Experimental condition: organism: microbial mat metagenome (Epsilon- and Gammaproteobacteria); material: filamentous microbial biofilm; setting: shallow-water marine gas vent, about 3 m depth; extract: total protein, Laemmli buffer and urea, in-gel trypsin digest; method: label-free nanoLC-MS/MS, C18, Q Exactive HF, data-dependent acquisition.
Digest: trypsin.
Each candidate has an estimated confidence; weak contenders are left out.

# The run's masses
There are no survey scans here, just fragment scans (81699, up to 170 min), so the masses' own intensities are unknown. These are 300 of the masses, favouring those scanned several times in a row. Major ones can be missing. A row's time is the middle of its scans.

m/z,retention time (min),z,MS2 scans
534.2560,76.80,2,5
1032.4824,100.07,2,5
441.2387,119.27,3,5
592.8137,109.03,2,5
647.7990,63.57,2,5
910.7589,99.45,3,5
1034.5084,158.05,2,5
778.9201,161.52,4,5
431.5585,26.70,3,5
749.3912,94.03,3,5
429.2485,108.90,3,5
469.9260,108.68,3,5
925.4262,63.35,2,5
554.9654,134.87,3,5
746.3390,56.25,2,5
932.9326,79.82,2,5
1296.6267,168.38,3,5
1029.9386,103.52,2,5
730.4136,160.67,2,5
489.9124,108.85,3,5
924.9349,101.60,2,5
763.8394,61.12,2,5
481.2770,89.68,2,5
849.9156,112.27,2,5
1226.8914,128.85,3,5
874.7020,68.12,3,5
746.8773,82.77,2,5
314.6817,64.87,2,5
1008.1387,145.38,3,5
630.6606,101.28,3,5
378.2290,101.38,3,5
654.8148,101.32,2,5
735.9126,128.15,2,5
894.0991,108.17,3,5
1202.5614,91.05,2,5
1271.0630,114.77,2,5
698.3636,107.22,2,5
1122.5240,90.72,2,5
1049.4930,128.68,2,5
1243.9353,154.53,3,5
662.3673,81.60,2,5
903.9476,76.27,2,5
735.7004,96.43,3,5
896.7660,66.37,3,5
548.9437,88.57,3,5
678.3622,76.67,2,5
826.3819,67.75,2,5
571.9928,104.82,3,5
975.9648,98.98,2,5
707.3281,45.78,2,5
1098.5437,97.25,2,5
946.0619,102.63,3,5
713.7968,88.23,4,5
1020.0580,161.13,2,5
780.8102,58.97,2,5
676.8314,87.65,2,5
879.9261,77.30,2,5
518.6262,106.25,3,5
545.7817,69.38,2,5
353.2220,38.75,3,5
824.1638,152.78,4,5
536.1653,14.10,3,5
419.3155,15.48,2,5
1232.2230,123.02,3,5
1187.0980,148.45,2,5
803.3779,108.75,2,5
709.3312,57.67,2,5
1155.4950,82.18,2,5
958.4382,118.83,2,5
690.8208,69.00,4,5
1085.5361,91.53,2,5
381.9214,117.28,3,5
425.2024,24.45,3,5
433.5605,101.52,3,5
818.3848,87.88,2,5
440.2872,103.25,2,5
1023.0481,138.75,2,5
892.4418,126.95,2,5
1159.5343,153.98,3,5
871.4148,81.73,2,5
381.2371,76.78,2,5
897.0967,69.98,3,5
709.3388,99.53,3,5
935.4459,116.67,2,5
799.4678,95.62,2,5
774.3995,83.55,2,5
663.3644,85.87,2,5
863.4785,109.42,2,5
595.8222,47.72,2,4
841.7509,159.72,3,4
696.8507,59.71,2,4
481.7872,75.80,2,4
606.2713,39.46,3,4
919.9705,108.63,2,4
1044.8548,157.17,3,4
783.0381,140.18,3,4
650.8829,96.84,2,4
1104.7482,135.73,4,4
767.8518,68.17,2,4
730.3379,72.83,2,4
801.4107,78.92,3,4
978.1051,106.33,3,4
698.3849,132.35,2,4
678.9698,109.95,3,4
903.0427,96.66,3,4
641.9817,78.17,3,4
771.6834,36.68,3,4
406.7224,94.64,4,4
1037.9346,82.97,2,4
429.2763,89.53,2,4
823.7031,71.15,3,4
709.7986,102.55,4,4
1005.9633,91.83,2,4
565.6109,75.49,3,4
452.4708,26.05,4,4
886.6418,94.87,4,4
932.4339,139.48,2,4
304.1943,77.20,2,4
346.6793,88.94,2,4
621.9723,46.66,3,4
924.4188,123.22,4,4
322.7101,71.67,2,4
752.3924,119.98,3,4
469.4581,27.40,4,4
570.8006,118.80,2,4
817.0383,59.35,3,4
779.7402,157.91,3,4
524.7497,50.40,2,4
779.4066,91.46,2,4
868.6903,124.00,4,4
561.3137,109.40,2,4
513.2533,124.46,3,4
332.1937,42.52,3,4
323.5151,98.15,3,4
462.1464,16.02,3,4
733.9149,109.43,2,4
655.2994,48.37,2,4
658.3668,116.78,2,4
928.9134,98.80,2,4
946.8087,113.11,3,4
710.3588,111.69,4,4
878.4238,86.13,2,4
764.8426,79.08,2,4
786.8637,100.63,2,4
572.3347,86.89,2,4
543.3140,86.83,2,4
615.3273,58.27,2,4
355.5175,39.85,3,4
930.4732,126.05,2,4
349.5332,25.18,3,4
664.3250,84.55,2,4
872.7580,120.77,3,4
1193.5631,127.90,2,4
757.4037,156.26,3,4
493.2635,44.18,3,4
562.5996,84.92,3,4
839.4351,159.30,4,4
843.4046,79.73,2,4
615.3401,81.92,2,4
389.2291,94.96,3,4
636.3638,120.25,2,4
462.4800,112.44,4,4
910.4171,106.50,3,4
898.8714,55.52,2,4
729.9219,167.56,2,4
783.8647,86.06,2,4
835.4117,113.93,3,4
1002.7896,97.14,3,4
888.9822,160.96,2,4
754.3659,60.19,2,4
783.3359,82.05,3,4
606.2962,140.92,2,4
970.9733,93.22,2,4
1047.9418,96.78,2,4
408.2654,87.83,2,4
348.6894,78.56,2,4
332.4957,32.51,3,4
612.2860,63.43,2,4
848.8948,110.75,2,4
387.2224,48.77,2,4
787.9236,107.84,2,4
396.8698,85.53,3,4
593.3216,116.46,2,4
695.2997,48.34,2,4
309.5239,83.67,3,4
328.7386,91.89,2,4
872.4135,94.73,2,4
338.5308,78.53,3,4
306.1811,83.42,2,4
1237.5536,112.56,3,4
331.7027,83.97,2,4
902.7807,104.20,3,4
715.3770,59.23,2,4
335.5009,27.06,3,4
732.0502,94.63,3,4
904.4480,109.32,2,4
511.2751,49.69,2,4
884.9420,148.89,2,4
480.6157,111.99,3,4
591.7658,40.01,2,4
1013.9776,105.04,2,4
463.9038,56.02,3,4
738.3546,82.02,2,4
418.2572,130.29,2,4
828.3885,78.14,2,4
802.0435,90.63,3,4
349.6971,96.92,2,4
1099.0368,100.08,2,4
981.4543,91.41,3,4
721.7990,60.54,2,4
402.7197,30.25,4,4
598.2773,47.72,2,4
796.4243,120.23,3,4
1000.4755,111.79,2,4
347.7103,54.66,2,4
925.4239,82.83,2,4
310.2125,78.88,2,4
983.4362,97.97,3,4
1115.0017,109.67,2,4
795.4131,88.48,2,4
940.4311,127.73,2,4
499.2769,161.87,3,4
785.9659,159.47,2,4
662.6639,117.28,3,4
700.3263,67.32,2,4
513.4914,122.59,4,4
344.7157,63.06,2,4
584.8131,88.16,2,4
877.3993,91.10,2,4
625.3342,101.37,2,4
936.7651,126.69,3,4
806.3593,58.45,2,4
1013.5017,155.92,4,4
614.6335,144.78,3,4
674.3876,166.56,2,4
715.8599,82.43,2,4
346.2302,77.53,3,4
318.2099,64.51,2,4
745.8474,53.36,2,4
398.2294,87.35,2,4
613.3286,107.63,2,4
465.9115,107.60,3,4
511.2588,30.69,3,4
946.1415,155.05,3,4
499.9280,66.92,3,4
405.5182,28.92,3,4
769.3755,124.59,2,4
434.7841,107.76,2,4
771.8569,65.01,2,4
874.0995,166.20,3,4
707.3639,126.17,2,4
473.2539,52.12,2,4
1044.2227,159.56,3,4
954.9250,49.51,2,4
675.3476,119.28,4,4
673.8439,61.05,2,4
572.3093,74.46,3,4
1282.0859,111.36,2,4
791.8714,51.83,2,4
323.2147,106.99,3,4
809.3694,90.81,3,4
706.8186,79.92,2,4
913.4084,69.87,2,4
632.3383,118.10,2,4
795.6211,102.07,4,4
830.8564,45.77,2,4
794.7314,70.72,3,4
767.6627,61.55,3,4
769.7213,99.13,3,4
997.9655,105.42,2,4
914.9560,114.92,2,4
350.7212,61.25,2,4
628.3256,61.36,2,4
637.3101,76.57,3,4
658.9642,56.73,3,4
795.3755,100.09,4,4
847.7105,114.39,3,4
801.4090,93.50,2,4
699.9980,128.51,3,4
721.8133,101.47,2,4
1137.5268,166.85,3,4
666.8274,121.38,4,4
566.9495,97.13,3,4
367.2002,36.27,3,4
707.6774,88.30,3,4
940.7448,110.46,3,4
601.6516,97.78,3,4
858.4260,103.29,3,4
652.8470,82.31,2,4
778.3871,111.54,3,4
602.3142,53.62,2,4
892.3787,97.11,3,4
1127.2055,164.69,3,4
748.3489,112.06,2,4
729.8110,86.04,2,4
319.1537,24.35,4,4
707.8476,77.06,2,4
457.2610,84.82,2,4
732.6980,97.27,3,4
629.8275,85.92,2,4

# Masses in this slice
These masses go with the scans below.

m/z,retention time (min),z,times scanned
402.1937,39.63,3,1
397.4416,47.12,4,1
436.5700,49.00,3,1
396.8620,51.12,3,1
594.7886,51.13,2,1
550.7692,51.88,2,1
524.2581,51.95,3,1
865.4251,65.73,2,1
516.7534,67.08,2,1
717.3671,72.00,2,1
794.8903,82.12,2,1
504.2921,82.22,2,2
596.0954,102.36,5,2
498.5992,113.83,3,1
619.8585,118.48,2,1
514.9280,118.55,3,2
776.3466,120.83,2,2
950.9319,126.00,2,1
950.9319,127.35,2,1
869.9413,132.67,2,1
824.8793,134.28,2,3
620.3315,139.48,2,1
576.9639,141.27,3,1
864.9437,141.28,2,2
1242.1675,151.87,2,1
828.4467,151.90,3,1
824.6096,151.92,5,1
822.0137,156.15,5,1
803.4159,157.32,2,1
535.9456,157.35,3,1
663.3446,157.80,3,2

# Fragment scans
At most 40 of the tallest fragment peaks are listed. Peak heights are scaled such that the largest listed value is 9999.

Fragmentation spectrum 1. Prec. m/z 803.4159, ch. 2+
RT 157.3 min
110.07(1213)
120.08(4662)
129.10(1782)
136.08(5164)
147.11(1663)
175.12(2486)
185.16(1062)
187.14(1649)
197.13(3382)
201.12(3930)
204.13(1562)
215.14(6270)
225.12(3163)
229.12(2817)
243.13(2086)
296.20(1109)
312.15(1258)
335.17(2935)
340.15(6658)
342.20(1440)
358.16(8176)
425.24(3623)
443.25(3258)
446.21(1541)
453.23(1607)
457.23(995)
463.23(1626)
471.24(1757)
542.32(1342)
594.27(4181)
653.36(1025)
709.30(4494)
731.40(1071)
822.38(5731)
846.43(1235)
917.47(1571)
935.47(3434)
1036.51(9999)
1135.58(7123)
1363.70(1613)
Leading candidate: ELDIVTLLDMQMGK (very strong)
Fragment annotation: [(147.11, "y(1) +K"), (204.13, "y(2) +G"), (335.17, "y(3) +M"), (463.23, "y(4) +Q"), (594.27, "y(5) +M"), (709.30, "y(6) +D"), (822.38, "y(7) +L"), (935.47, "y(8) +L"), (1036.51, "y(9) +T"), (1135.58, "y(10) +V"), (1363.70, "y(12) +DI"), (243.13, "b(2) +EL"), (358.16, "b(3) +D"), (471.24, "b(4) +I"), (129.10, "y(1)-H2O"), (446.21, "y(4)-NH3"), (225.12, "b(2)-H2O"), (340.15, "b(3)-H2O"), (453.23, "b(4)-H2O"), (653.36, "b(6)-H2O"), (215.14, "a(2)"), (443.25, "a(4)"), (201.12, "internal VT"), (229.12, "internal LD"), (342.20, "internal LDI")]

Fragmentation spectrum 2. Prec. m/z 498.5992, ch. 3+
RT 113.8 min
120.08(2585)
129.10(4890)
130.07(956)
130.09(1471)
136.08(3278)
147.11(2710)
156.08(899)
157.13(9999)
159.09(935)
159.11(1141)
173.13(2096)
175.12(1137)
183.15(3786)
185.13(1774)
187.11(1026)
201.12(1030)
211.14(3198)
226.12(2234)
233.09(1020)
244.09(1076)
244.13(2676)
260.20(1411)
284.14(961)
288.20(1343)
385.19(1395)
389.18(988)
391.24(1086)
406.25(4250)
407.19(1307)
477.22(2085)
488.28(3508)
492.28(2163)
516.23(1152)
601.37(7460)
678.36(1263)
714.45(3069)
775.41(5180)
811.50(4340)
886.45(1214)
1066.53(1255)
Leading candidate: AIDKYQPWTMIK (very strong)
Fragment annotation: [(147.11, "y(1) +K"), (260.20, "y(2) +I"), (391.24, "y(3) +M"), (492.28, "y(4) +T"), (678.36, "y(5) +W"), (775.41, "y(6) +P"), (1066.53, "y(8) +YQ"), (185.13, "b(2) +AI"), (129.10, "y(1)-H2O"), (130.09, "y(1)-NH3"), (886.45, "y(7)-NH3"), (157.13, "a(2)"), (385.19, "internal PWT"), (389.18, "internal YQP"), (407.19, "internal DKY"), (516.23, "internal PWTM"), (136.08, "imm(Y)"), (159.09, "imm(W)")]

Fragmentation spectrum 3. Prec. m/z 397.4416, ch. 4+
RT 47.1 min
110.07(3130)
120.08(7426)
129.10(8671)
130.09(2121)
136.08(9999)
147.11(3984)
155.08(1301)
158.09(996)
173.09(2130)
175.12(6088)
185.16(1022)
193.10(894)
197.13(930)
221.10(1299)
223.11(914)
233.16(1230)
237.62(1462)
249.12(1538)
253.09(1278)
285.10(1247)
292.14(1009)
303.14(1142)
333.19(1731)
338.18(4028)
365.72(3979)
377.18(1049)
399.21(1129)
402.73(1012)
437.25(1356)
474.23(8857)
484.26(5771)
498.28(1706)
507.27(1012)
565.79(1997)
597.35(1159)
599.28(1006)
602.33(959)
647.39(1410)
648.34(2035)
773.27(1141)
Leading candidate: M(ox)HATYYRPGGVYR (strong)
Fragment annotation: [(175.12, "y(1) +R"), (338.18, "y(2) +Y"), (437.25, "y(3) +V"), (648.34, "y(6) +PGG"), (402.73, "y(7) 2+ +R"), (484.26, "y(8) 2+ +Y"), (565.79, "y(9) 2+ +Y"), (285.10, "b(2) +M(ox)H"), (158.09, "y(1)-NH3"), (221.10, "b(2)-CH4SO"), (292.14, "b(3)-CH4SO"), (110.07, "imm(H)"), (136.08, "imm(Y)")]

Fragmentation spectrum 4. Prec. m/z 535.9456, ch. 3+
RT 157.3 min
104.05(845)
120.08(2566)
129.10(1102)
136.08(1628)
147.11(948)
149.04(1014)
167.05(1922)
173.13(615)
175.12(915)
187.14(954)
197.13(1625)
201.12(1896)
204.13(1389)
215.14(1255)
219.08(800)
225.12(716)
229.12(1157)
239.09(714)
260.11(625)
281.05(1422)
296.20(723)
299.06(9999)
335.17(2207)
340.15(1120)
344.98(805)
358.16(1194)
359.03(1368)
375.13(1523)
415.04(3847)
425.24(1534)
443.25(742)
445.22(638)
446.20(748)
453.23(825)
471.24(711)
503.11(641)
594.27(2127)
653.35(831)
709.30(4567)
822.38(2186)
Same neutral mass as scan 1, at another charge and at about the same time. The peaks in common include that scan's b(3), b(4), y(1), y(2), y(3), y(5), y(6) and y(7).
Leading candidate: ELDIVTLLDMQMGK (very strong)
Fragment annotation: [(147.11, "y(1) +K"), (204.13, "y(2) +G"), (335.17, "y(3) +M"), (594.27, "y(5) +MQ"), (709.30, "y(6) +D"), (822.38, "y(7) +L"), (358.16, "b(3) +ELD"), (471.24, "b(4) +I"), (129.10, "y(1)-H2O"), (445.22, "y(4)-H2O"), (446.20, "y(4)-NH3"), (225.12, "b(2)-H2O"), (340.15, "b(3)-H2O"), (453.23, "b(4)-H2O"), (653.35, "b(6)-H2O"), (215.14, "a(2)"), (443.25, "a(4)"), (375.13, "internal DMQ"), (104.05, "imm(M)")]

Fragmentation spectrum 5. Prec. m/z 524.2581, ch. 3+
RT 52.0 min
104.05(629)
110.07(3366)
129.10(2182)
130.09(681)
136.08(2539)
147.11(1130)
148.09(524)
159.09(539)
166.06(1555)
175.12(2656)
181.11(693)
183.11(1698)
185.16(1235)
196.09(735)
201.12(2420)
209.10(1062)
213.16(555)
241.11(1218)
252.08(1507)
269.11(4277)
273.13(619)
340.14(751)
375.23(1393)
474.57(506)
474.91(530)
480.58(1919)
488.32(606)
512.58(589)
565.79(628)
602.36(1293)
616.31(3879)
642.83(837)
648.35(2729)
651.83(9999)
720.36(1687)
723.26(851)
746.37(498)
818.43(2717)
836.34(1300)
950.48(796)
Relative to scan 3, this peptide measures about 15.98 Da lighter. The peaks in common include scan 3's y(1), y(6) and y(9) 2+.
Leading candidate: MHATYYRPGGVYR (very strong)
Fragment annotation: [(175.12, "y(1) +R"), (648.35, "y(6)"), (565.79, "y(9) 2+ +YYR"), (616.31, "y(10) 2+ +T"), (651.83, "y(11) 2+ +A"), (720.36, "y(12) 2+ +H"), (480.58, "y(12) 3+"), (269.11, "b(2) +MH"), (340.14, "b(3) +A"), (950.48, "y(8)-NH3"), (642.83, "y(11)-H2O 2+"), (241.11, "a(2)"), (181.11, "internal HA-CO"), (209.10, "internal HA"), (104.05, "imm(M)"), (110.07, "imm(H)"), (136.08, "imm(Y)")]

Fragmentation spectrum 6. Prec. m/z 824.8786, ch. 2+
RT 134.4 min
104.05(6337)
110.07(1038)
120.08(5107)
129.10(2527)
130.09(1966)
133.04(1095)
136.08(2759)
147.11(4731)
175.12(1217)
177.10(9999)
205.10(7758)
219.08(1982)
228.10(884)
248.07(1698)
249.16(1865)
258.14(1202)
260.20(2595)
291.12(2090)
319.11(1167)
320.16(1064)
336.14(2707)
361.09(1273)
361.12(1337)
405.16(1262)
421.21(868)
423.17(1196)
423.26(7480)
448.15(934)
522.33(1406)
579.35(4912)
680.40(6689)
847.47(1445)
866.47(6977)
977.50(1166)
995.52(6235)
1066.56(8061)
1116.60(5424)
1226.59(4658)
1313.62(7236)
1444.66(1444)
Leading candidate: GFMSC(cam)AEWTGVYIK (very strong)
Fragment annotation: [(147.11, "y(1) +K"), (260.20, "y(2) +I"), (423.26, "y(3) +Y"), (522.33, "y(4) +V"), (579.35, "y(5) +G"), (680.40, "y(6) +T"), (866.47, "y(7) +W"), (995.52, "y(8) +E"), (1066.56, "y(9) +A"), (1226.59, "y(10) +C(cam)"), (1313.62, "y(11) +S"), (1444.66, "y(12) +M"), (205.10, "b(2) +GF"), (336.14, "b(3) +M"), (423.17, "b(4) +S"), (129.10, "y(1)-H2O"), (130.09, "y(1)-NH3"), (977.50, "y(8)-H2O"), (405.16, "b(4)-H2O"), (177.10, "a(2)"), (219.08, "internal MS"), (248.07, "internal SC(cam)"), (258.14, "internal TGV"), (319.11, "internal SC(cam)A"), (320.16, "internal GVY"), (421.21, "internal TGVY"), (448.15, "internal SC(cam)AE"), (104.05, "imm(M)"), (120.08, "imm(F)"), (133.04, "imm(C(cam))"), (136.08, "imm(Y)")]

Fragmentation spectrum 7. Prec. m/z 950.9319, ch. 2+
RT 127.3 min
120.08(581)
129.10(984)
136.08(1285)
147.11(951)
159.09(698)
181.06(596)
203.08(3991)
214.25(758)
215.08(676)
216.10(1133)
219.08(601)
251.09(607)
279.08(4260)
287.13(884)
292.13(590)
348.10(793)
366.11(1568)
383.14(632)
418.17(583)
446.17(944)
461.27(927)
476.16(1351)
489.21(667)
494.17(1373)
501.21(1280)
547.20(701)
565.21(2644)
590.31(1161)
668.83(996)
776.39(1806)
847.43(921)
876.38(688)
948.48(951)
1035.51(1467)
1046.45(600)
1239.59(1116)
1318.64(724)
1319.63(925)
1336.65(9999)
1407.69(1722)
Leading candidate: M(ox)M(ox)AQAPGFSTAWENSLK (very strong)
Fragment annotation: [(147.11, "y(1) +K"), (461.27, "y(4) +NSL"), (590.31, "y(5) +E"), (776.39, "y(6) +W"), (847.43, "y(7) +A"), (948.48, "y(8) +T"), (1035.51, "y(9) +S"), (1239.59, "y(11) +GF"), (1336.65, "y(12) +P"), (668.83, "y(12) 2+"), (1407.69, "y(13) +A"), (366.11, "b(3) +M(ox)M(ox)A"), (494.17, "b(4) +Q"), (565.21, "b(5) +A"), (129.10, "y(1)-H2O"), (1318.64, "y(12)-H2O"), (1319.63, "y(12)-NH3"), (348.10, "b(3)-H2O"), (476.16, "b(4)-H2O"), (501.21, "b(5)-CH4SO"), (547.20, "b(5)-H2O"), (219.08, "internal M(ox)A"), (292.13, "internal GFS"), (418.17, "internal M(ox)AQA"), (120.08, "imm(F)"), (159.09, "imm(W)")]

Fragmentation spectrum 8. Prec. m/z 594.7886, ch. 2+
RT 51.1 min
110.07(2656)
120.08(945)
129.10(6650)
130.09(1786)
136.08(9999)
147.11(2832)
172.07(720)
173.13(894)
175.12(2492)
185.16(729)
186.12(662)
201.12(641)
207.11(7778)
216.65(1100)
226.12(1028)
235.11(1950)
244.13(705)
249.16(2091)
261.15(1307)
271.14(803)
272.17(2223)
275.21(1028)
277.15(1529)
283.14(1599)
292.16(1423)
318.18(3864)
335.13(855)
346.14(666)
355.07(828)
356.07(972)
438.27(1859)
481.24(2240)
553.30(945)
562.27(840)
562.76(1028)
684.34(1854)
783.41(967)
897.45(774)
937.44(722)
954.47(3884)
Leading candidate: AYGNVMDYKK (very strong)
Fragment annotation: [(147.11, "y(1) +K"), (275.21, "y(2) +K"), (438.27, "y(3) +Y"), (553.30, "y(4) +D"), (684.34, "y(5) +M"), (783.41, "y(6) +V"), (897.45, "y(7) +N"), (954.47, "y(8) +G"), (235.11, "b(2) +AY"), (129.10, "y(1)-H2O"), (130.09, "y(1)-NH3"), (937.44, "y(8)-NH3"), (207.11, "a(2)"), (172.07, "internal GN"), (271.14, "internal GNV"), (292.16, "internal YK"), (335.13, "internal YGN"), (346.14, "internal VMD"), (136.08, "imm(Y)")]

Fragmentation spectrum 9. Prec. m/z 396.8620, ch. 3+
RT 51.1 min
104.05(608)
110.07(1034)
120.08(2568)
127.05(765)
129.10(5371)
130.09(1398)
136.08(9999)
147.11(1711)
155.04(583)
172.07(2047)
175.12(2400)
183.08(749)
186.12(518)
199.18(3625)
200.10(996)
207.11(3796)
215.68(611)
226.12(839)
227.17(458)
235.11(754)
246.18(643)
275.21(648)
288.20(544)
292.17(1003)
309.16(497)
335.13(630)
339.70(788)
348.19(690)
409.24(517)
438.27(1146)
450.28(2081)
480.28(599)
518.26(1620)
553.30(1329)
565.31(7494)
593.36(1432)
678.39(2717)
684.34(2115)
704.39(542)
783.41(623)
The same neutral mass as scan 8, in a different charge state and at about the same time. Shared peaks include scan 8's b(2), y(1), y(2), y(3), y(4), y(5) and y(6).
Leading candidate: AYGNVMDYKK (very strong)
Fragment annotation: [(147.11, "y(1) +K"), (275.21, "y(2) +K"), (438.27, "y(3) +Y"), (553.30, "y(4) +D"), (684.34, "y(5) +M"), (783.41, "y(6) +V"), (235.11, "b(2) +AY"), (129.10, "y(1)-H2O"), (130.09, "y(1)-NH3"), (207.11, "a(2)"), (335.13, "internal YGN"), (104.05, "imm(M)"), (136.08, "imm(Y)")]

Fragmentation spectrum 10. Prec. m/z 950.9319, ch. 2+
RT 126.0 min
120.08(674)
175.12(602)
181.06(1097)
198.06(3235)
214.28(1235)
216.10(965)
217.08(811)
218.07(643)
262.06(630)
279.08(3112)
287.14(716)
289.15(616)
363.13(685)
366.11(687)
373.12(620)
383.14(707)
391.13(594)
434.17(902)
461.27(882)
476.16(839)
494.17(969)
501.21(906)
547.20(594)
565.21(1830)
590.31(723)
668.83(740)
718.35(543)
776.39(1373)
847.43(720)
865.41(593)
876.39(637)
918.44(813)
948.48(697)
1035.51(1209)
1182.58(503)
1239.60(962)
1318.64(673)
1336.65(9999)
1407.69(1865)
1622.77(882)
The same precursor as scan 7. The peaks in common include that scan's y(6), y(7), y(8), y(9), y(11), y(12), y(12) 2+ and y(13).
Leading candidate: M(ox)M(ox)AQAPGFSTAWENSLK (very strong)
Fragment annotation: [(461.27, "y(4)"), (590.31, "y(5) +E"), (776.39, "y(6) +W"), (847.43, "y(7) +A"), (948.48, "y(8) +T"), (1035.51, "y(9) +S"), (1182.58, "y(10) +F"), (1239.60, "y(11) +G"), (1336.65, "y(12) +P"), (668.83, "y(12) 2+"), (1407.69, "y(13) +A"), (366.11, "b(3) +M(ox)M(ox)A"), (494.17, "b(4) +Q"), (565.21, "b(5) +A"), (1318.64, "y(12)-H2O"), (476.16, "b(4)-H2O"), (501.21, "b(5)-CH4SO"), (547.20, "b(5)-H2O"), (120.08, "imm(F)")]

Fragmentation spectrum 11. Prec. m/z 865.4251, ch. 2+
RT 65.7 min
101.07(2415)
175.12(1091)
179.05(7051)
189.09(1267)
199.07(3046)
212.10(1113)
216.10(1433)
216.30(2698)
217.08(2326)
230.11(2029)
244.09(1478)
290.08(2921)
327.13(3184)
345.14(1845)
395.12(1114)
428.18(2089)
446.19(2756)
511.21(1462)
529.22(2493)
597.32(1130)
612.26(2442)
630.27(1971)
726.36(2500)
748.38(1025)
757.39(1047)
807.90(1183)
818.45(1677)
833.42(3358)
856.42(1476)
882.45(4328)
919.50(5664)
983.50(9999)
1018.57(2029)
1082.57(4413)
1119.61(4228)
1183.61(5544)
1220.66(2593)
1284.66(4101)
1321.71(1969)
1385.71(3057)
Leading candidate: DNQSTTVTGVEM(ox)FRK with an M+1 precursor (moderate) / DN(deam)QSTTVTGVEM(ox)FRK (very weak)
Either deamidation, or the instrument picked a heavier isotope.
Fragment annotation (best match): [(597.32, "y(4)"), (726.36, "y(5) +E"), (882.45, "y(7) +GV"), (983.50, "y(8) +T"), (1082.57, "y(9) +V"), (1183.61, "y(10) +T"), (1284.66, "y(11) +T"), (818.45, "y(7)-CH4SO"), (919.50, "y(8)-CH4SO"), (1018.57, "y(9)-CH4SO"), (1119.61, "y(10)-CH4SO"), (1220.66, "y(11)-CH4SO"), (101.07, "imm(Q)")]

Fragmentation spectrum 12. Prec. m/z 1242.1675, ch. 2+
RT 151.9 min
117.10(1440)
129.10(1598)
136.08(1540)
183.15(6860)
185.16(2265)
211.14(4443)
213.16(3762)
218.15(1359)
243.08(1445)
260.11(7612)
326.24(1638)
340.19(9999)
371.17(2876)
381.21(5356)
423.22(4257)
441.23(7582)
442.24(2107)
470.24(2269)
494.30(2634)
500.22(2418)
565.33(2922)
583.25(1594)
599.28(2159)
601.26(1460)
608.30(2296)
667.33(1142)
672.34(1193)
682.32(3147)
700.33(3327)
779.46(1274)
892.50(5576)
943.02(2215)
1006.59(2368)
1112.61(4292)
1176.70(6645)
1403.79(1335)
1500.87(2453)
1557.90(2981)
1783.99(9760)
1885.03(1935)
Leading candidate: VC(cam)PIETPEGPNIGLINTLAIYAK (very strong)
Fragment annotation: [(218.15, "y(2) +AK"), (381.21, "y(3) +Y"), (494.30, "y(4) +I"), (565.33, "y(5) +A"), (779.46, "y(7) +TL"), (1006.59, "y(9) +IN"), (1176.70, "y(11) +GL"), (1500.87, "y(14) +PNI"), (1557.90, "y(15) +G"), (1783.99, "y(17) +PE"), (892.50, "y(17) 2+"), (1885.03, "y(18) +T"), (943.02, "y(18) 2+"), (1112.61, "y(21) 2+ +PIE"), (260.11, "b(2) +VC(cam)"), (470.24, "b(4) +PI"), (599.28, "b(5) +E"), (700.33, "b(6) +T"), (129.10, "y(1)-H2O"), (682.32, "b(6)-H2O"), (442.24, "a(4)"), (672.34, "a(6)"), (183.15, "internal PI-CO"), (211.14, "internal PI"), (340.19, "internal PIE"), (371.17, "internal C(cam)PI"), (441.23, "internal PIET"), (500.22, "internal C(cam)PIE"), (608.30, "internal PEGPNI"), (667.33, "internal PIETPE"), (136.08, "imm(Y)")]

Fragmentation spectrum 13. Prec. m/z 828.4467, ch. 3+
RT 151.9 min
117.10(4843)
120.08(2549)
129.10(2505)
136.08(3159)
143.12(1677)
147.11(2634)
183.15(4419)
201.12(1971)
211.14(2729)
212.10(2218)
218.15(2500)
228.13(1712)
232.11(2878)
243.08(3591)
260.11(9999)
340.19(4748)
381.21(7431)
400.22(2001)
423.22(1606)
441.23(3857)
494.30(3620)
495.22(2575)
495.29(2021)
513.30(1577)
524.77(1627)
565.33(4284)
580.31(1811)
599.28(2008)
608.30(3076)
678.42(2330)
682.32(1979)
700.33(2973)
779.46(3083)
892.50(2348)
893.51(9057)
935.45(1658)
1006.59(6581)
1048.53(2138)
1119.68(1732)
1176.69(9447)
The same neutral mass as scan 12, at another charge and at about the same time. The peaks in common include scan 12's y(2), y(3), y(4), y(5), y(7), y(9), y(11) and y(17) 2+.
Leading candidate: VC(cam)PIETPEGPNIGLINTLAIYAK (very strong)
Fragment annotation: [(147.11, "y(1) +K"), (218.15, "y(2) +A"), (381.21, "y(3) +Y"), (494.30, "y(4) +I"), (565.33, "y(5) +A"), (678.42, "y(6) +L"), (779.46, "y(7) +T"), (893.51, "y(8) +N"), (1006.59, "y(9) +I"), (1119.68, "y(10) +L"), (1176.69, "y(11) +G"), (892.50, "y(17) 2+"), (260.11, "b(2) +VC(cam)"), (599.28, "b(5) +PIE"), (700.33, "b(6) +T"), (129.10, "y(1)-H2O"), (201.12, "y(2)-NH3"), (682.32, "b(6)-H2O"), (232.11, "a(2)"), (183.15, "internal PI-CO"), (211.14, "internal PI"), (212.10, "internal PN"), (228.13, "internal NI"), (340.19, "internal PIE"), (400.22, "internal NTLA"), (441.23, "internal PIET"), (495.22, "internal PEGPN"), (495.29, "internal PNIGL"), (608.30, "internal PEGPNI"), (136.08, "imm(Y)")]

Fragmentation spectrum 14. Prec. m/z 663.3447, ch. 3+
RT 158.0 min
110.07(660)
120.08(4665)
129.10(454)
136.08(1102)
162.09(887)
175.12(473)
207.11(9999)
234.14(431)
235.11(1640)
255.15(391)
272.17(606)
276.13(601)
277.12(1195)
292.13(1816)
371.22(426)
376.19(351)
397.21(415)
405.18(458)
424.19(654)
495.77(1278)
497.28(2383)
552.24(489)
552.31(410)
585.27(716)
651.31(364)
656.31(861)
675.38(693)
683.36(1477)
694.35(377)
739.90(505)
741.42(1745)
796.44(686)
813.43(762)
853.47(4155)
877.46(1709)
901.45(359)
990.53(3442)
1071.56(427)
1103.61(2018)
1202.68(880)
Leading candidate: SFGAFEFVLHGLWPQPR (very strong)
Fragment annotation: [(175.12, "y(1) +R"), (272.17, "y(2) +P"), (497.28, "y(4) +PQ"), (683.36, "y(5) +W"), (796.44, "y(6) +L"), (853.47, "y(7) +G"), (990.53, "y(8) +H"), (495.77, "y(8) 2+"), (1103.61, "y(9) +L"), (552.31, "y(9) 2+"), (1202.68, "y(10) +V"), (675.38, "y(11) 2+ +F"), (739.90, "y(12) 2+ +E"), (813.43, "y(13) 2+ +F"), (877.46, "y(15) 2+ +GA"), (235.11, "b(2) +SF"), (292.13, "b(3) +G"), (255.15, "y(2)-NH3"), (207.11, "a(2)"), (276.13, "internal FGA"), (277.12, "internal FE"), (376.19, "internal EFV"), (405.18, "internal GAFE"), (424.19, "internal FEF"), (110.07, "imm(H)"), (120.08, "imm(F)")]

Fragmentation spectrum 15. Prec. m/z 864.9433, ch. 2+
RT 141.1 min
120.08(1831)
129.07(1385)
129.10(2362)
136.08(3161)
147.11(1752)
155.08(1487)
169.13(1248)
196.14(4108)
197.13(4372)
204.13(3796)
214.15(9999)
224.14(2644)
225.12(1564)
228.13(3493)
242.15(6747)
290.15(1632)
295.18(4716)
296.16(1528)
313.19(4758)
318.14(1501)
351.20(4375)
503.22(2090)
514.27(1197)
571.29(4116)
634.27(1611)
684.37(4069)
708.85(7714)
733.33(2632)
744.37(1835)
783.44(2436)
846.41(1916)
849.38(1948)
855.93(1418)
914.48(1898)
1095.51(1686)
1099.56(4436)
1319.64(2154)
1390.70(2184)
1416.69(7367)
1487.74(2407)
Leading candidate: QIAPGYGQMVLGYFGK (very strong)
Fragment annotation: [(147.11, "y(1) +K"), (204.13, "y(2) +G"), (351.20, "y(3) +F"), (514.27, "y(4) +Y"), (571.29, "y(5) +G"), (684.37, "y(6) +L"), (783.44, "y(7) +V"), (914.48, "y(8) +M"), (1099.56, "y(10) +GQ"), (1319.64, "y(12) +GY"), (1416.69, "y(13) +P"), (708.85, "y(13) 2+"), (1487.74, "y(14) +A"), (744.37, "y(14) 2+"), (242.15, "b(2) +QI"), (313.19, "b(3) +A"), (129.10, "y(1)-H2O"), (224.14, "b(2)-H2O"), (225.12, "b(2)-NH3"), (295.18, "b(3)-H2O"), (296.16, "b(3)-NH3"), (214.15, "a(2)"), (855.93, "precursor-H2O 2+"), (155.08, "internal PG"), (318.14, "internal PGY"), (503.22, "internal PGYGQ"), (634.27, "internal PGYGQM"), (120.08, "imm(F)"), (136.08, "imm(Y)")]

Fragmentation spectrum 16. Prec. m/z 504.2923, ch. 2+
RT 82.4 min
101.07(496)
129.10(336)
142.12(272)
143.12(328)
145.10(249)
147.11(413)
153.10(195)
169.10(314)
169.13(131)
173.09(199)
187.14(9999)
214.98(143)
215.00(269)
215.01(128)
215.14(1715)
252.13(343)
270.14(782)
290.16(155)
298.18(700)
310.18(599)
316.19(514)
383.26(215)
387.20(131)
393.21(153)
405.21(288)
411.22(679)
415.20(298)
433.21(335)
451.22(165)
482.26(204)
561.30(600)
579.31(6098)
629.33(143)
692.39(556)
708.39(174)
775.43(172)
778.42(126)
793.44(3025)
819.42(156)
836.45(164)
Leading candidate: TITIPATYK (very strong)
Fragment annotation: [(147.11, "y(1) +K"), (310.18, "y(2) +Y"), (411.22, "y(3) +T"), (482.26, "y(4) +A"), (579.31, "y(5) +P"), (290.16, "y(5) 2+"), (692.39, "y(6) +I"), (793.44, "y(7) +T"), (215.14, "b(2) +TI"), (316.19, "b(3) +T"), (129.10, "y(1)-H2O"), (393.21, "y(3)-H2O"), (561.30, "y(5)-H2O"), (775.43, "y(7)-H2O"), (298.18, "b(3)-H2O"), (187.14, "a(2)"), (145.10, "internal AT-CO"), (169.10, "internal PA"), (173.09, "internal AT"), (252.13, "internal PAT-H2O"), (270.14, "internal PAT"), (433.21, "internal PATY")]

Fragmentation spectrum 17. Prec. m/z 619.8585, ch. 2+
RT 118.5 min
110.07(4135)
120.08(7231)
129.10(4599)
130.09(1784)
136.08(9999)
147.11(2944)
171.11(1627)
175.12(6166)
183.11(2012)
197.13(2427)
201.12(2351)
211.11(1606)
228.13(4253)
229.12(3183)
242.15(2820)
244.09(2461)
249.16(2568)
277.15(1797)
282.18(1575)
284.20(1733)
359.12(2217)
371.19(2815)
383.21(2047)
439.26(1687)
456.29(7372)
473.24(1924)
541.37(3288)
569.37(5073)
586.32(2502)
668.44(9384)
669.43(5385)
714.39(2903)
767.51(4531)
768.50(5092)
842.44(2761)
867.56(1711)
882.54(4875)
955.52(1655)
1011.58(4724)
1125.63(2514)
Leading candidate: INEDVVIPLAR (very strong)
Fragment annotation: [(175.12, "y(1) +R"), (456.29, "y(4) +PLA"), (569.37, "y(5) +I"), (668.44, "y(6) +V"), (767.51, "y(7) +V"), (882.54, "y(8) +D"), (1011.58, "y(9) +E"), (1125.63, "y(10) +N"), (228.13, "b(2) +IN"), (439.26, "y(4)-NH3"), (211.11, "b(2)-NH3"), (282.18, "internal PLA"), (359.12, "internal NED")]

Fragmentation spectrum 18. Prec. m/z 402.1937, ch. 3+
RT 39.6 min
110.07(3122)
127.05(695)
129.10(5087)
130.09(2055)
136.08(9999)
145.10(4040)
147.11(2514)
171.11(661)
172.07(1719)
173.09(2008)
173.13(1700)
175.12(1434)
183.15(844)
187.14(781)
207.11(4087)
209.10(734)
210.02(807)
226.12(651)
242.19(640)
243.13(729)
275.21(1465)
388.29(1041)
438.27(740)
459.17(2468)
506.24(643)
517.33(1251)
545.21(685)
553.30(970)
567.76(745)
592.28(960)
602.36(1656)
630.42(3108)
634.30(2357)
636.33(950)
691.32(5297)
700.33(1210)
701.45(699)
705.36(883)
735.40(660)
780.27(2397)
Relative to scan 9, this peptide measures about 16.00 Da heavier. Shared peaks include scan 9's y(1), y(2), y(3) and y(4). Shifted by that mass: scan 9's y(5) to 700.33.
Leading candidate: AYGNVM(ox)DYKK (very strong)
Fragment annotation: [(147.11, "y(1) +K"), (275.21, "y(2) +K"), (438.27, "y(3) +Y"), (553.30, "y(4) +D"), (700.33, "y(5) +M(ox)"), (129.10, "y(1)-H2O"), (130.09, "y(1)-NH3"), (636.33, "y(5)-CH4SO"), (735.40, "y(6)-CH4SO"), (207.11, "a(2)"), (136.08, "imm(Y)")]

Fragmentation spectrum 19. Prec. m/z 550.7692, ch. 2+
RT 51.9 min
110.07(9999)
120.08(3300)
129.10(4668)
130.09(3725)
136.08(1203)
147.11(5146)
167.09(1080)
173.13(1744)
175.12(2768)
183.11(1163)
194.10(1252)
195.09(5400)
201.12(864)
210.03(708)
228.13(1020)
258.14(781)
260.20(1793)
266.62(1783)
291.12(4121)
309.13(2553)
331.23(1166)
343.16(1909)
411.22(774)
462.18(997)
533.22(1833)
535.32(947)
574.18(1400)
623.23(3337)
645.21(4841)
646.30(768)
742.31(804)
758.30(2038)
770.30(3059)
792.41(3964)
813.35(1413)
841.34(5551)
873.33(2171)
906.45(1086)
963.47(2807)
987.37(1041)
Leading candidate: HGNPC(cam)GFAIK (very strong)
Fragment annotation: [(147.11, "y(1) +K"), (260.20, "y(2) +I"), (331.23, "y(3) +A"), (535.32, "y(5) +GF"), (792.41, "y(7) +PC(cam)"), (906.45, "y(8) +N"), (963.47, "y(9) +G"), (195.09, "b(2) +HG"), (309.13, "b(3) +N"), (623.23, "b(6) +PC(cam)G"), (770.30, "b(7) +F"), (841.34, "b(8) +A"), (129.10, "y(1)-H2O"), (130.09, "y(1)-NH3"), (291.12, "b(3)-H2O"), (167.09, "a(2)"), (742.31, "a(7)"), (813.35, "a(8)"), (462.18, "internal PC(cam)GF"), (533.22, "internal PC(cam)GFA"), (646.30, "internal PC(cam)GFAI"), (110.07, "imm(H)"), (120.08, "imm(F)")]

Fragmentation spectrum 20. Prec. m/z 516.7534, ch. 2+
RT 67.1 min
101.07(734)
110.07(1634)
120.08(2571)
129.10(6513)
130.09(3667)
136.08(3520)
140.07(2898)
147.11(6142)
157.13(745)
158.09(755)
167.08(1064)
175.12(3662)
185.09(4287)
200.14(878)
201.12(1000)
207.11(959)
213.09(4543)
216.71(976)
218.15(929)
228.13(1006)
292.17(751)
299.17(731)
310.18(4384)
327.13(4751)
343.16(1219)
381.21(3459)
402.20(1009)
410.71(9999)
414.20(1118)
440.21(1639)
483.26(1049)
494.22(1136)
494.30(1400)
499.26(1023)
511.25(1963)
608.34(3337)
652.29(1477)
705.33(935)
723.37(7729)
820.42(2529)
Leading candidate: unassigned

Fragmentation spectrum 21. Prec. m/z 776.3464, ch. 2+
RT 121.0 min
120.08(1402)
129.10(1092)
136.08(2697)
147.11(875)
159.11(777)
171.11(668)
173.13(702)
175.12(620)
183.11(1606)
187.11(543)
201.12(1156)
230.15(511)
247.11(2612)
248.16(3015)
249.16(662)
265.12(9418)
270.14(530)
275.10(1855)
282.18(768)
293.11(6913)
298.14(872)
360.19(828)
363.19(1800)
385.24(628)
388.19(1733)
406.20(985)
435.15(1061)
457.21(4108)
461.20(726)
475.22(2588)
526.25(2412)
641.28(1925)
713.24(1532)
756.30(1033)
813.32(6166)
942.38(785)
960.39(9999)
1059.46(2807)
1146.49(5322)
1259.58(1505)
Leading candidate: EYLSVFGDDYDTK (very strong)
Fragment annotation: [(147.11, "y(1) +K"), (248.16, "y(2) +T"), (363.19, "y(3) +D"), (526.25, "y(4) +Y"), (641.28, "y(5) +D"), (756.30, "y(6) +D"), (813.32, "y(7) +G"), (960.39, "y(8) +F"), (1059.46, "y(9) +V"), (1146.49, "y(10) +S"), (1259.58, "y(11) +L"), (293.11, "b(2) +EY"), (406.20, "b(3) +L"), (129.10, "y(1)-H2O"), (230.15, "y(2)-H2O"), (942.38, "y(8)-H2O"), (275.10, "b(2)-H2O"), (388.19, "b(3)-H2O"), (475.22, "b(4)-H2O"), (265.12, "a(2)"), (159.11, "internal SV-CO"), (173.13, "internal LS-CO"), (183.11, "internal LS-H2O"), (187.11, "internal SV"), (201.12, "internal LS"), (435.15, "internal FGDD"), (120.08, "imm(F)"), (136.08, "imm(Y)")]

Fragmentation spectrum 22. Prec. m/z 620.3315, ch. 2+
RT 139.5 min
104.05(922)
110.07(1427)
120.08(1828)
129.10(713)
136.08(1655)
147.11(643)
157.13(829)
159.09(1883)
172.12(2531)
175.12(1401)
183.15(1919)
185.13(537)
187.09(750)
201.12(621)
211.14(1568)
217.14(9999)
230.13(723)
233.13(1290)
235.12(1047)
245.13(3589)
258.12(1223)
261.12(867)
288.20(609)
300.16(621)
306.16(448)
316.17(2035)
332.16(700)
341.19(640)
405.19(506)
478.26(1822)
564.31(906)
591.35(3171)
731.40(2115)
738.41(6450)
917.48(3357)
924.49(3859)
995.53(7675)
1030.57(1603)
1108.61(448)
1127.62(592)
Leading candidate: MIAWFITTTR (very strong)
Fragment annotation: [(175.12, "y(1) +R"), (478.26, "y(4) +TTT"), (591.35, "y(5) +I"), (738.41, "y(6) +F"), (924.49, "y(7) +W"), (995.53, "y(8) +A"), (1108.61, "y(9) +I"), (245.13, "b(2) +MI"), (316.17, "b(3) +A"), (217.14, "a(2)"), (157.13, "internal IA-CO"), (185.13, "internal IA"), (230.13, "internal AW-CO"), (258.12, "internal AW"), (405.19, "internal AWF"), (104.05, "imm(M)"), (120.08, "imm(F)"), (159.09, "imm(W)")]

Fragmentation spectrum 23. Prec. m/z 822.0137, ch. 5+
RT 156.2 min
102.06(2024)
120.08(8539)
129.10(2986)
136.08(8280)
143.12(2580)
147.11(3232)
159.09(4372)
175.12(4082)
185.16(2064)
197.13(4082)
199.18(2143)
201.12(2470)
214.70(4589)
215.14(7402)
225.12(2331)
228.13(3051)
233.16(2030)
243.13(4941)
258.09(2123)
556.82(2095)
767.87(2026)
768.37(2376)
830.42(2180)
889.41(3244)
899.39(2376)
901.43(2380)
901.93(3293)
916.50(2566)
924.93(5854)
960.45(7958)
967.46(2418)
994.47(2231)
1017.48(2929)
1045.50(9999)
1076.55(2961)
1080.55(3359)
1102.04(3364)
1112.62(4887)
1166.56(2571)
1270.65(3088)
Leading candidate: ELGPTYIHLYTPC(cam)ILEIGLAANEGLWEMKEQDKDR with an M+3 precursor (strong)
Fragment annotation: [(175.12, "y(1) +R"), (767.87, "y(12) 2+"), (889.41, "y(14) 2+ +NE"), (924.93, "y(15) 2+ +A"), (960.45, "y(16) 2+ +A"), (1045.50, "y(18) 2+ +GL"), (1102.04, "y(19) 2+ +I"), (1166.56, "y(20) 2+ +E"), (243.13, "b(2) +EL"), (901.43, "y(7)-NH3"), (225.12, "b(2)-H2O"), (1270.65, "b(11)-H2O"), (102.06, "a(1)"), (215.14, "a(2)"), (258.09, "internal PC(cam)"), (136.08, "imm(Y)"), (159.09, "imm(W)"), (768.37, "y(12) 2+ M+1")]

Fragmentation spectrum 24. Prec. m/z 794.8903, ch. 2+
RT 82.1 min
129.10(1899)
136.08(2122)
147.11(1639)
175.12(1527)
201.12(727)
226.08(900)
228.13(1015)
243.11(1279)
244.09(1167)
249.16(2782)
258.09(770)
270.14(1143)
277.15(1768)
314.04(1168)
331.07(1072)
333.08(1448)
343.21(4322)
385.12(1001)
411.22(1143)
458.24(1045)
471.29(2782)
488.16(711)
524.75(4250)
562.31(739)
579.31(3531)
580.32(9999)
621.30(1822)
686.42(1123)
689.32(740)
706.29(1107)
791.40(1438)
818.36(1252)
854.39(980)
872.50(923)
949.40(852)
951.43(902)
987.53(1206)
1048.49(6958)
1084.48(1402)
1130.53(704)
Leading candidate: NEDELDWSKPNIK with an M+1 precursor (strong)
Fragment annotation: [(147.11, "y(1) +K"), (471.29, "y(4) +PNI"), (686.42, "y(6) +SK"), (872.50, "y(7) +W"), (987.53, "y(8) +D"), (244.09, "b(2) +NE"), (488.16, "b(4) +DE"), (129.10, "y(1)-H2O"), (226.08, "b(2)-H2O")]

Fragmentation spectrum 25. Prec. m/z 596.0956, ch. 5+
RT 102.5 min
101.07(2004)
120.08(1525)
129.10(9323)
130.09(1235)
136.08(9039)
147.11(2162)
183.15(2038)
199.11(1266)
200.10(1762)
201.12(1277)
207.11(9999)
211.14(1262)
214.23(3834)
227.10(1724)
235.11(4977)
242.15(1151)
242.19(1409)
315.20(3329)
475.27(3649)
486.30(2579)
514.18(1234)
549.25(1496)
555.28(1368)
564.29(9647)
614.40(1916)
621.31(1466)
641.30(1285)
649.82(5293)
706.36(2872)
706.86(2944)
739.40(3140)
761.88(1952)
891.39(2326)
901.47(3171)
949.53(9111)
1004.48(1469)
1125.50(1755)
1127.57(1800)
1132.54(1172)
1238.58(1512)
Leading candidate: none found

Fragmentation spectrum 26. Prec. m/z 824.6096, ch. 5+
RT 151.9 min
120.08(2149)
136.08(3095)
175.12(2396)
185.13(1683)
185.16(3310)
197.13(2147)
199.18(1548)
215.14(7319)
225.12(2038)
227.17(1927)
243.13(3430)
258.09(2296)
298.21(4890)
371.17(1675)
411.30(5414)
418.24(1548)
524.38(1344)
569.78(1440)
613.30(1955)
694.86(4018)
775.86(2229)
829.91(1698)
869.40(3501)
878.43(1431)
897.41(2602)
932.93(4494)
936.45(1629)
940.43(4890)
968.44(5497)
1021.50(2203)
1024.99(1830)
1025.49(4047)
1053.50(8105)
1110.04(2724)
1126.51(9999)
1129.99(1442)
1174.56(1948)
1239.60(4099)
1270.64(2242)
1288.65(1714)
Leading candidate: ELGPTYIHLYTPC(cam)ILEIGLAANEGLWEM(ox)KEQDKDR (strong)
Fragment annotation: [(175.12, "y(1) +R"), (418.24, "y(3) +KD"), (775.86, "y(12) 2+"), (897.41, "y(14) 2+ +NE"), (932.93, "y(15) 2+ +A"), (968.44, "y(16) 2+ +A"), (1024.99, "y(17) 2+ +L"), (1053.50, "y(18) 2+ +G"), (1110.04, "y(19) 2+ +I"), (1174.56, "y(20) 2+ +E"), (243.13, "b(2) +EL"), (1288.65, "b(11)"), (829.91, "b(14) 2+ +PC(cam)I"), (936.45, "y(16)-CH4SO 2+"), (1021.50, "y(18)-CH4SO 2+"), (225.12, "b(2)-H2O"), (1270.64, "b(11)-H2O"), (215.14, "a(2)"), (199.18, "internal IL-CO"), (227.17, "internal IL"), (258.09, "internal PC(cam)"), (371.17, "internal PC(cam)I"), (613.30, "internal PC(cam)ILE"), (136.08, "imm(Y)"), (1025.49, "y(17) 2+ M+1")]
Apparently also in the isolation window: ALLLIWASYDDTIR/2 at m/z 825.45, with b(2) 185.13, b(3) 298.21, b(4) 411.30, b(5) 524.38, y(7) 869.40, y(8) 940.43, y(9) 1126.51, y(10) 1239.60

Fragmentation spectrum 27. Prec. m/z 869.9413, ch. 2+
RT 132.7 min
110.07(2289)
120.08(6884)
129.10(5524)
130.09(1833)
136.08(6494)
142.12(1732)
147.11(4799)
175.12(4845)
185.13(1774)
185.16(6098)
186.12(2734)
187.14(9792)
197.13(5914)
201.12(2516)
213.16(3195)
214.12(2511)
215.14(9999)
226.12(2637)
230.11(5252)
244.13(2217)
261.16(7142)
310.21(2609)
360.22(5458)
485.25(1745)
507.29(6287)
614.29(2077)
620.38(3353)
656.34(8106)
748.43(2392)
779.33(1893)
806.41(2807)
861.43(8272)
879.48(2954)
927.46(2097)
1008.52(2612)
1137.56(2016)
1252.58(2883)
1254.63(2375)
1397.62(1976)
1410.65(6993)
Leading candidate: NVVDRVEALEEFYR (strong)
Fragment annotation: [(175.12, "y(1) +R"), (485.25, "y(3) +FY"), (614.29, "y(4) +E"), (927.46, "y(7) +ALE"), (656.34, "y(10) 2+ +RVE"), (214.12, "b(2) +NV"), (1254.63, "b(11)"), (1137.56, "y(9)-H2O"), (186.12, "a(2)"), (861.43, "precursor-NH3 2+"), (120.08, "imm(F)"), (136.08, "imm(Y)")]

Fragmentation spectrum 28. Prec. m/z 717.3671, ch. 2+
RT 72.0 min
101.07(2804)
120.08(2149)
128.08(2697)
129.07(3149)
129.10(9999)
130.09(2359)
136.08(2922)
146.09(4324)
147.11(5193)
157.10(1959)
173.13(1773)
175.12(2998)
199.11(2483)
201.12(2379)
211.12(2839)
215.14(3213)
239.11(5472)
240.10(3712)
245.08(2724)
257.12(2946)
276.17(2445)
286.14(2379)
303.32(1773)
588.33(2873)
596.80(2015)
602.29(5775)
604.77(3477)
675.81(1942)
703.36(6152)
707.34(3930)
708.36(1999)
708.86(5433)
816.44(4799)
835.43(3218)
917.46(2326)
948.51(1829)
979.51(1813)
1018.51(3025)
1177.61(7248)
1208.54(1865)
Leading candidate: QQPTYLDQEALK (weak) / QQPTYIDQEALK (weak)
The sequence fits with Ile and with Leu.
Fragment annotation (best match): [(147.11, "y(1) +K"), (588.33, "y(5)"), (703.36, "y(6) +D"), (816.44, "y(7) +L"), (979.51, "y(8) +Y"), (1177.61, "y(10) +PT"), (257.12, "b(2) +QQ"), (129.10, "y(1)-H2O"), (130.09, "y(1)-NH3"), (239.11, "b(2)-H2O"), (240.10, "b(2)-NH3"), (101.07, "a(1)"), (708.36, "precursor-H2O 2+"), (708.86, "precursor-NH3 2+"), (199.11, "internal PT"), (136.08, "imm(Y)")]

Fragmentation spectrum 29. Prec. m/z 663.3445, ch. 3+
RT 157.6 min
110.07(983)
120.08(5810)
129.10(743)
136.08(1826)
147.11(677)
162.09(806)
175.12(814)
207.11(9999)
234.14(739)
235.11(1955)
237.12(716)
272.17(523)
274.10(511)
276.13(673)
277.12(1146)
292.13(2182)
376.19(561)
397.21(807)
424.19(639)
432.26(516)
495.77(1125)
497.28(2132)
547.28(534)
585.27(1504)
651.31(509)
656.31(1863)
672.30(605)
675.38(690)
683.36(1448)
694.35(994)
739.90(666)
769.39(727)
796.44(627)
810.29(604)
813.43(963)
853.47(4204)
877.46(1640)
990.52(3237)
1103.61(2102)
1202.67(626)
Same precursor as scan 14 and at about the same time. The peaks in common include that scan's y(8), y(8) 2+, y(9), y(10), y(11) 2+, y(12) 2+, y(13) 2+ and y(15) 2+.
Leading candidate: SFGAFEFVLHGLWPQPR (very strong)
Fragment annotation: [(175.12, "y(1) +R"), (272.17, "y(2) +P"), (497.28, "y(4) +PQ"), (683.36, "y(5) +W"), (796.44, "y(6) +L"), (853.47, "y(7) +G"), (990.52, "y(8) +H"), (495.77, "y(8) 2+"), (1103.61, "y(9) +L"), (1202.67, "y(10) +V"), (675.38, "y(11) 2+ +F"), (739.90, "y(12) 2+ +E"), (813.43, "y(13) 2+ +F"), (877.46, "y(15) 2+ +GA"), (235.11, "b(2) +SF"), (292.13, "b(3) +G"), (207.11, "a(2)"), (276.13, "internal FGA"), (277.12, "internal FE"), (376.19, "internal EFV"), (424.19, "internal FEF"), (110.07, "imm(H)"), (120.08, "imm(F)")]

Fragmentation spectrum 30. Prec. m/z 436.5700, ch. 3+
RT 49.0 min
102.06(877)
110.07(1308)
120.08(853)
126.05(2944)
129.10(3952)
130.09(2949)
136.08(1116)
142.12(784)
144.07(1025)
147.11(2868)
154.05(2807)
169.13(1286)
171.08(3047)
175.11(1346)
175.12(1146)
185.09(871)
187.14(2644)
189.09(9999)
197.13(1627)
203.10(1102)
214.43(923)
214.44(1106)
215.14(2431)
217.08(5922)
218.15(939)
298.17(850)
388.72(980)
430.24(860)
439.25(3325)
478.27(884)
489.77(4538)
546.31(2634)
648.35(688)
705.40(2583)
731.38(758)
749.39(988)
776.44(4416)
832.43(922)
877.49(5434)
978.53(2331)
Leading candidate: SELTTAARPYAK (very strong)
Fragment annotation: [(147.11, "y(1) +K"), (218.15, "y(2) +A"), (478.27, "y(4) +PY"), (705.40, "y(6) +AR"), (776.44, "y(7) +A"), (388.72, "y(7) 2+"), (877.49, "y(8) +T"), (439.25, "y(8) 2+"), (978.53, "y(9) +T"), (489.77, "y(9) 2+"), (546.31, "y(10) 2+ +L"), (217.08, "b(2) +SE"), (129.10, "y(1)-H2O"), (130.09, "y(1)-NH3"), (430.24, "y(8)-H2O 2+"), (189.09, "a(2)"), (175.11, "internal TT-CO"), (185.09, "internal TT-H2O"), (187.14, "internal LT-CO"), (197.13, "internal LT-H2O"), (203.10, "internal TT"), (215.14, "internal LT"), (102.06, "imm(E)"), (136.08, "imm(Y)")]

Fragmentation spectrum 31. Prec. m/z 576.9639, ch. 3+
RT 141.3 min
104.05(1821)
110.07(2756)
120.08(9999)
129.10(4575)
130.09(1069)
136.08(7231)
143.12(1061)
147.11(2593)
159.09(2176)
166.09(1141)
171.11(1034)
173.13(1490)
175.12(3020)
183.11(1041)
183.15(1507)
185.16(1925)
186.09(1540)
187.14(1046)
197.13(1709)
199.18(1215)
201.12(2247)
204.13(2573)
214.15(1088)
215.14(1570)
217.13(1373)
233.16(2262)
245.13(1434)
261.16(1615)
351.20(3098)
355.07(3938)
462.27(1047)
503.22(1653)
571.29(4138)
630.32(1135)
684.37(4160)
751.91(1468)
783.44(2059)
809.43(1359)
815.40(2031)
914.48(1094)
Same neutral mass as scan 15, in a different charge state and at about the same time. Recurring here: scan 15's y(1), y(2), y(3), y(5), y(6), y(7) and y(8).
Leading candidate: QIAPGYGQMVLGYFGK (very strong)
Fragment annotation: [(147.11, "y(1) +K"), (204.13, "y(2) +G"), (351.20, "y(3) +F"), (571.29, "y(5) +GY"), (684.37, "y(6) +L"), (783.44, "y(7) +V"), (914.48, "y(8) +M"), (630.32, "b(6)"), (815.40, "b(8) +GQ"), (129.10, "y(1)-H2O"), (130.09, "y(1)-NH3"), (214.15, "a(2)"), (143.12, "internal LG-CO"), (171.11, "internal LG"), (186.09, "internal GQ"), (503.22, "internal PGYGQ"), (104.05, "imm(M)"), (120.08, "imm(F)"), (136.08, "imm(Y)")]

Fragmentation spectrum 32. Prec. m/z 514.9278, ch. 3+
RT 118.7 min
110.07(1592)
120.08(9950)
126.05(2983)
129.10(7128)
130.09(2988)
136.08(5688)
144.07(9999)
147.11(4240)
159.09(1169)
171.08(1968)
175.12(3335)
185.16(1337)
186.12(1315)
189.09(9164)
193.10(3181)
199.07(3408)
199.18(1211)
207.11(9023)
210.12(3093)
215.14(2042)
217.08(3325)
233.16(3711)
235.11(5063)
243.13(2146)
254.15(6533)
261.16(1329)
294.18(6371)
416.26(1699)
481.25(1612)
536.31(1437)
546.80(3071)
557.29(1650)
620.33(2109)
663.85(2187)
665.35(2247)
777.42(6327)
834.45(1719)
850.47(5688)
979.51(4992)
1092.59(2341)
Leading candidate: DTAYLEGKELEFK (very strong)
Fragment annotation: [(147.11, "y(1) +K"), (294.18, "y(2) +F"), (536.31, "y(4) +LE"), (665.35, "y(5) +E"), (850.47, "y(7) +GK"), (979.51, "y(8) +E"), (1092.59, "y(9) +L"), (546.80, "y(9) 2+"), (663.85, "y(11) 2+ +AY"), (217.08, "b(2) +DT"), (129.10, "y(1)-H2O"), (130.09, "y(1)-NH3"), (481.25, "y(8)-H2O 2+"), (199.07, "b(2)-H2O"), (189.09, "a(2)"), (186.12, "internal GK"), (207.11, "internal AY-CO"), (215.14, "internal LE-CO"), (235.11, "internal AY"), (243.13, "internal LE"), (120.08, "imm(F)"), (136.08, "imm(Y)")]

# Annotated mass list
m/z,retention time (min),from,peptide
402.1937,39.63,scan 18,AYGNVM(ox)DYKK
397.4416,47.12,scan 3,M(ox)HATYYRPGGVYR
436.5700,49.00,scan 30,SELTTAARPYAK
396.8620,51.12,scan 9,AYGNVMDYKK
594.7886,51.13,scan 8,AYGNVMDYKK
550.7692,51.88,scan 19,HGNPC(cam)GFAIK
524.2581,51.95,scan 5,MHATYYRPGGVYR
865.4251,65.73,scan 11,DNQSTTVTGVEM(ox)FRK with an M+1 precursor (uncertain)
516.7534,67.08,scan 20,unassigned
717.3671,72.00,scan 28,QQPTYLDQEALK (I or L uncertain)
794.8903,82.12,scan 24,NEDELDWSKPNIK with an M+1 precursor
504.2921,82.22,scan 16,TITIPATYK
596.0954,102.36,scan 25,unassigned
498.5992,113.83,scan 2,AIDKYQPWTMIK
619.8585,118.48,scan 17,INEDVVIPLAR
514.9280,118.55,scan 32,DTAYLEGKELEFK
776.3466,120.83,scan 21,EYLSVFGDDYDTK
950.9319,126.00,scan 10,M(ox)M(ox)AQAPGFSTAWENSLK
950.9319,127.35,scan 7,M(ox)M(ox)AQAPGFSTAWENSLK
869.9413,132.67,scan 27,NVVDRVEALEEFYR
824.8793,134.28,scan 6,GFMSC(cam)AEWTGVYIK
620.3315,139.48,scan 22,MIAWFITTTR
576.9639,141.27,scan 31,QIAPGYGQMVLGYFGK
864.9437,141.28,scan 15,QIAPGYGQMVLGYFGK
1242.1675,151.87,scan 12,VC(cam)PIETPEGPNIGLINTLAIYAK
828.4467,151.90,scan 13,VC(cam)PIETPEGPNIGLINTLAIYAK
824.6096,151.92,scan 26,ELGPTYIHLYTPC(cam)ILEIGLAANEGLWEM(ox)KEQDKDR
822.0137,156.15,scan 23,ELGPTYIHLYTPC(cam)ILEIGLAANEGLWEMKEQDKDR with an M+3 precursor
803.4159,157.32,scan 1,ELDIVTLLDMQMGK
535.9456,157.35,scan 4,ELDIVTLLDMQMGK
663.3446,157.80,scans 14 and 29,SFGAFEFVLHGLWPQPR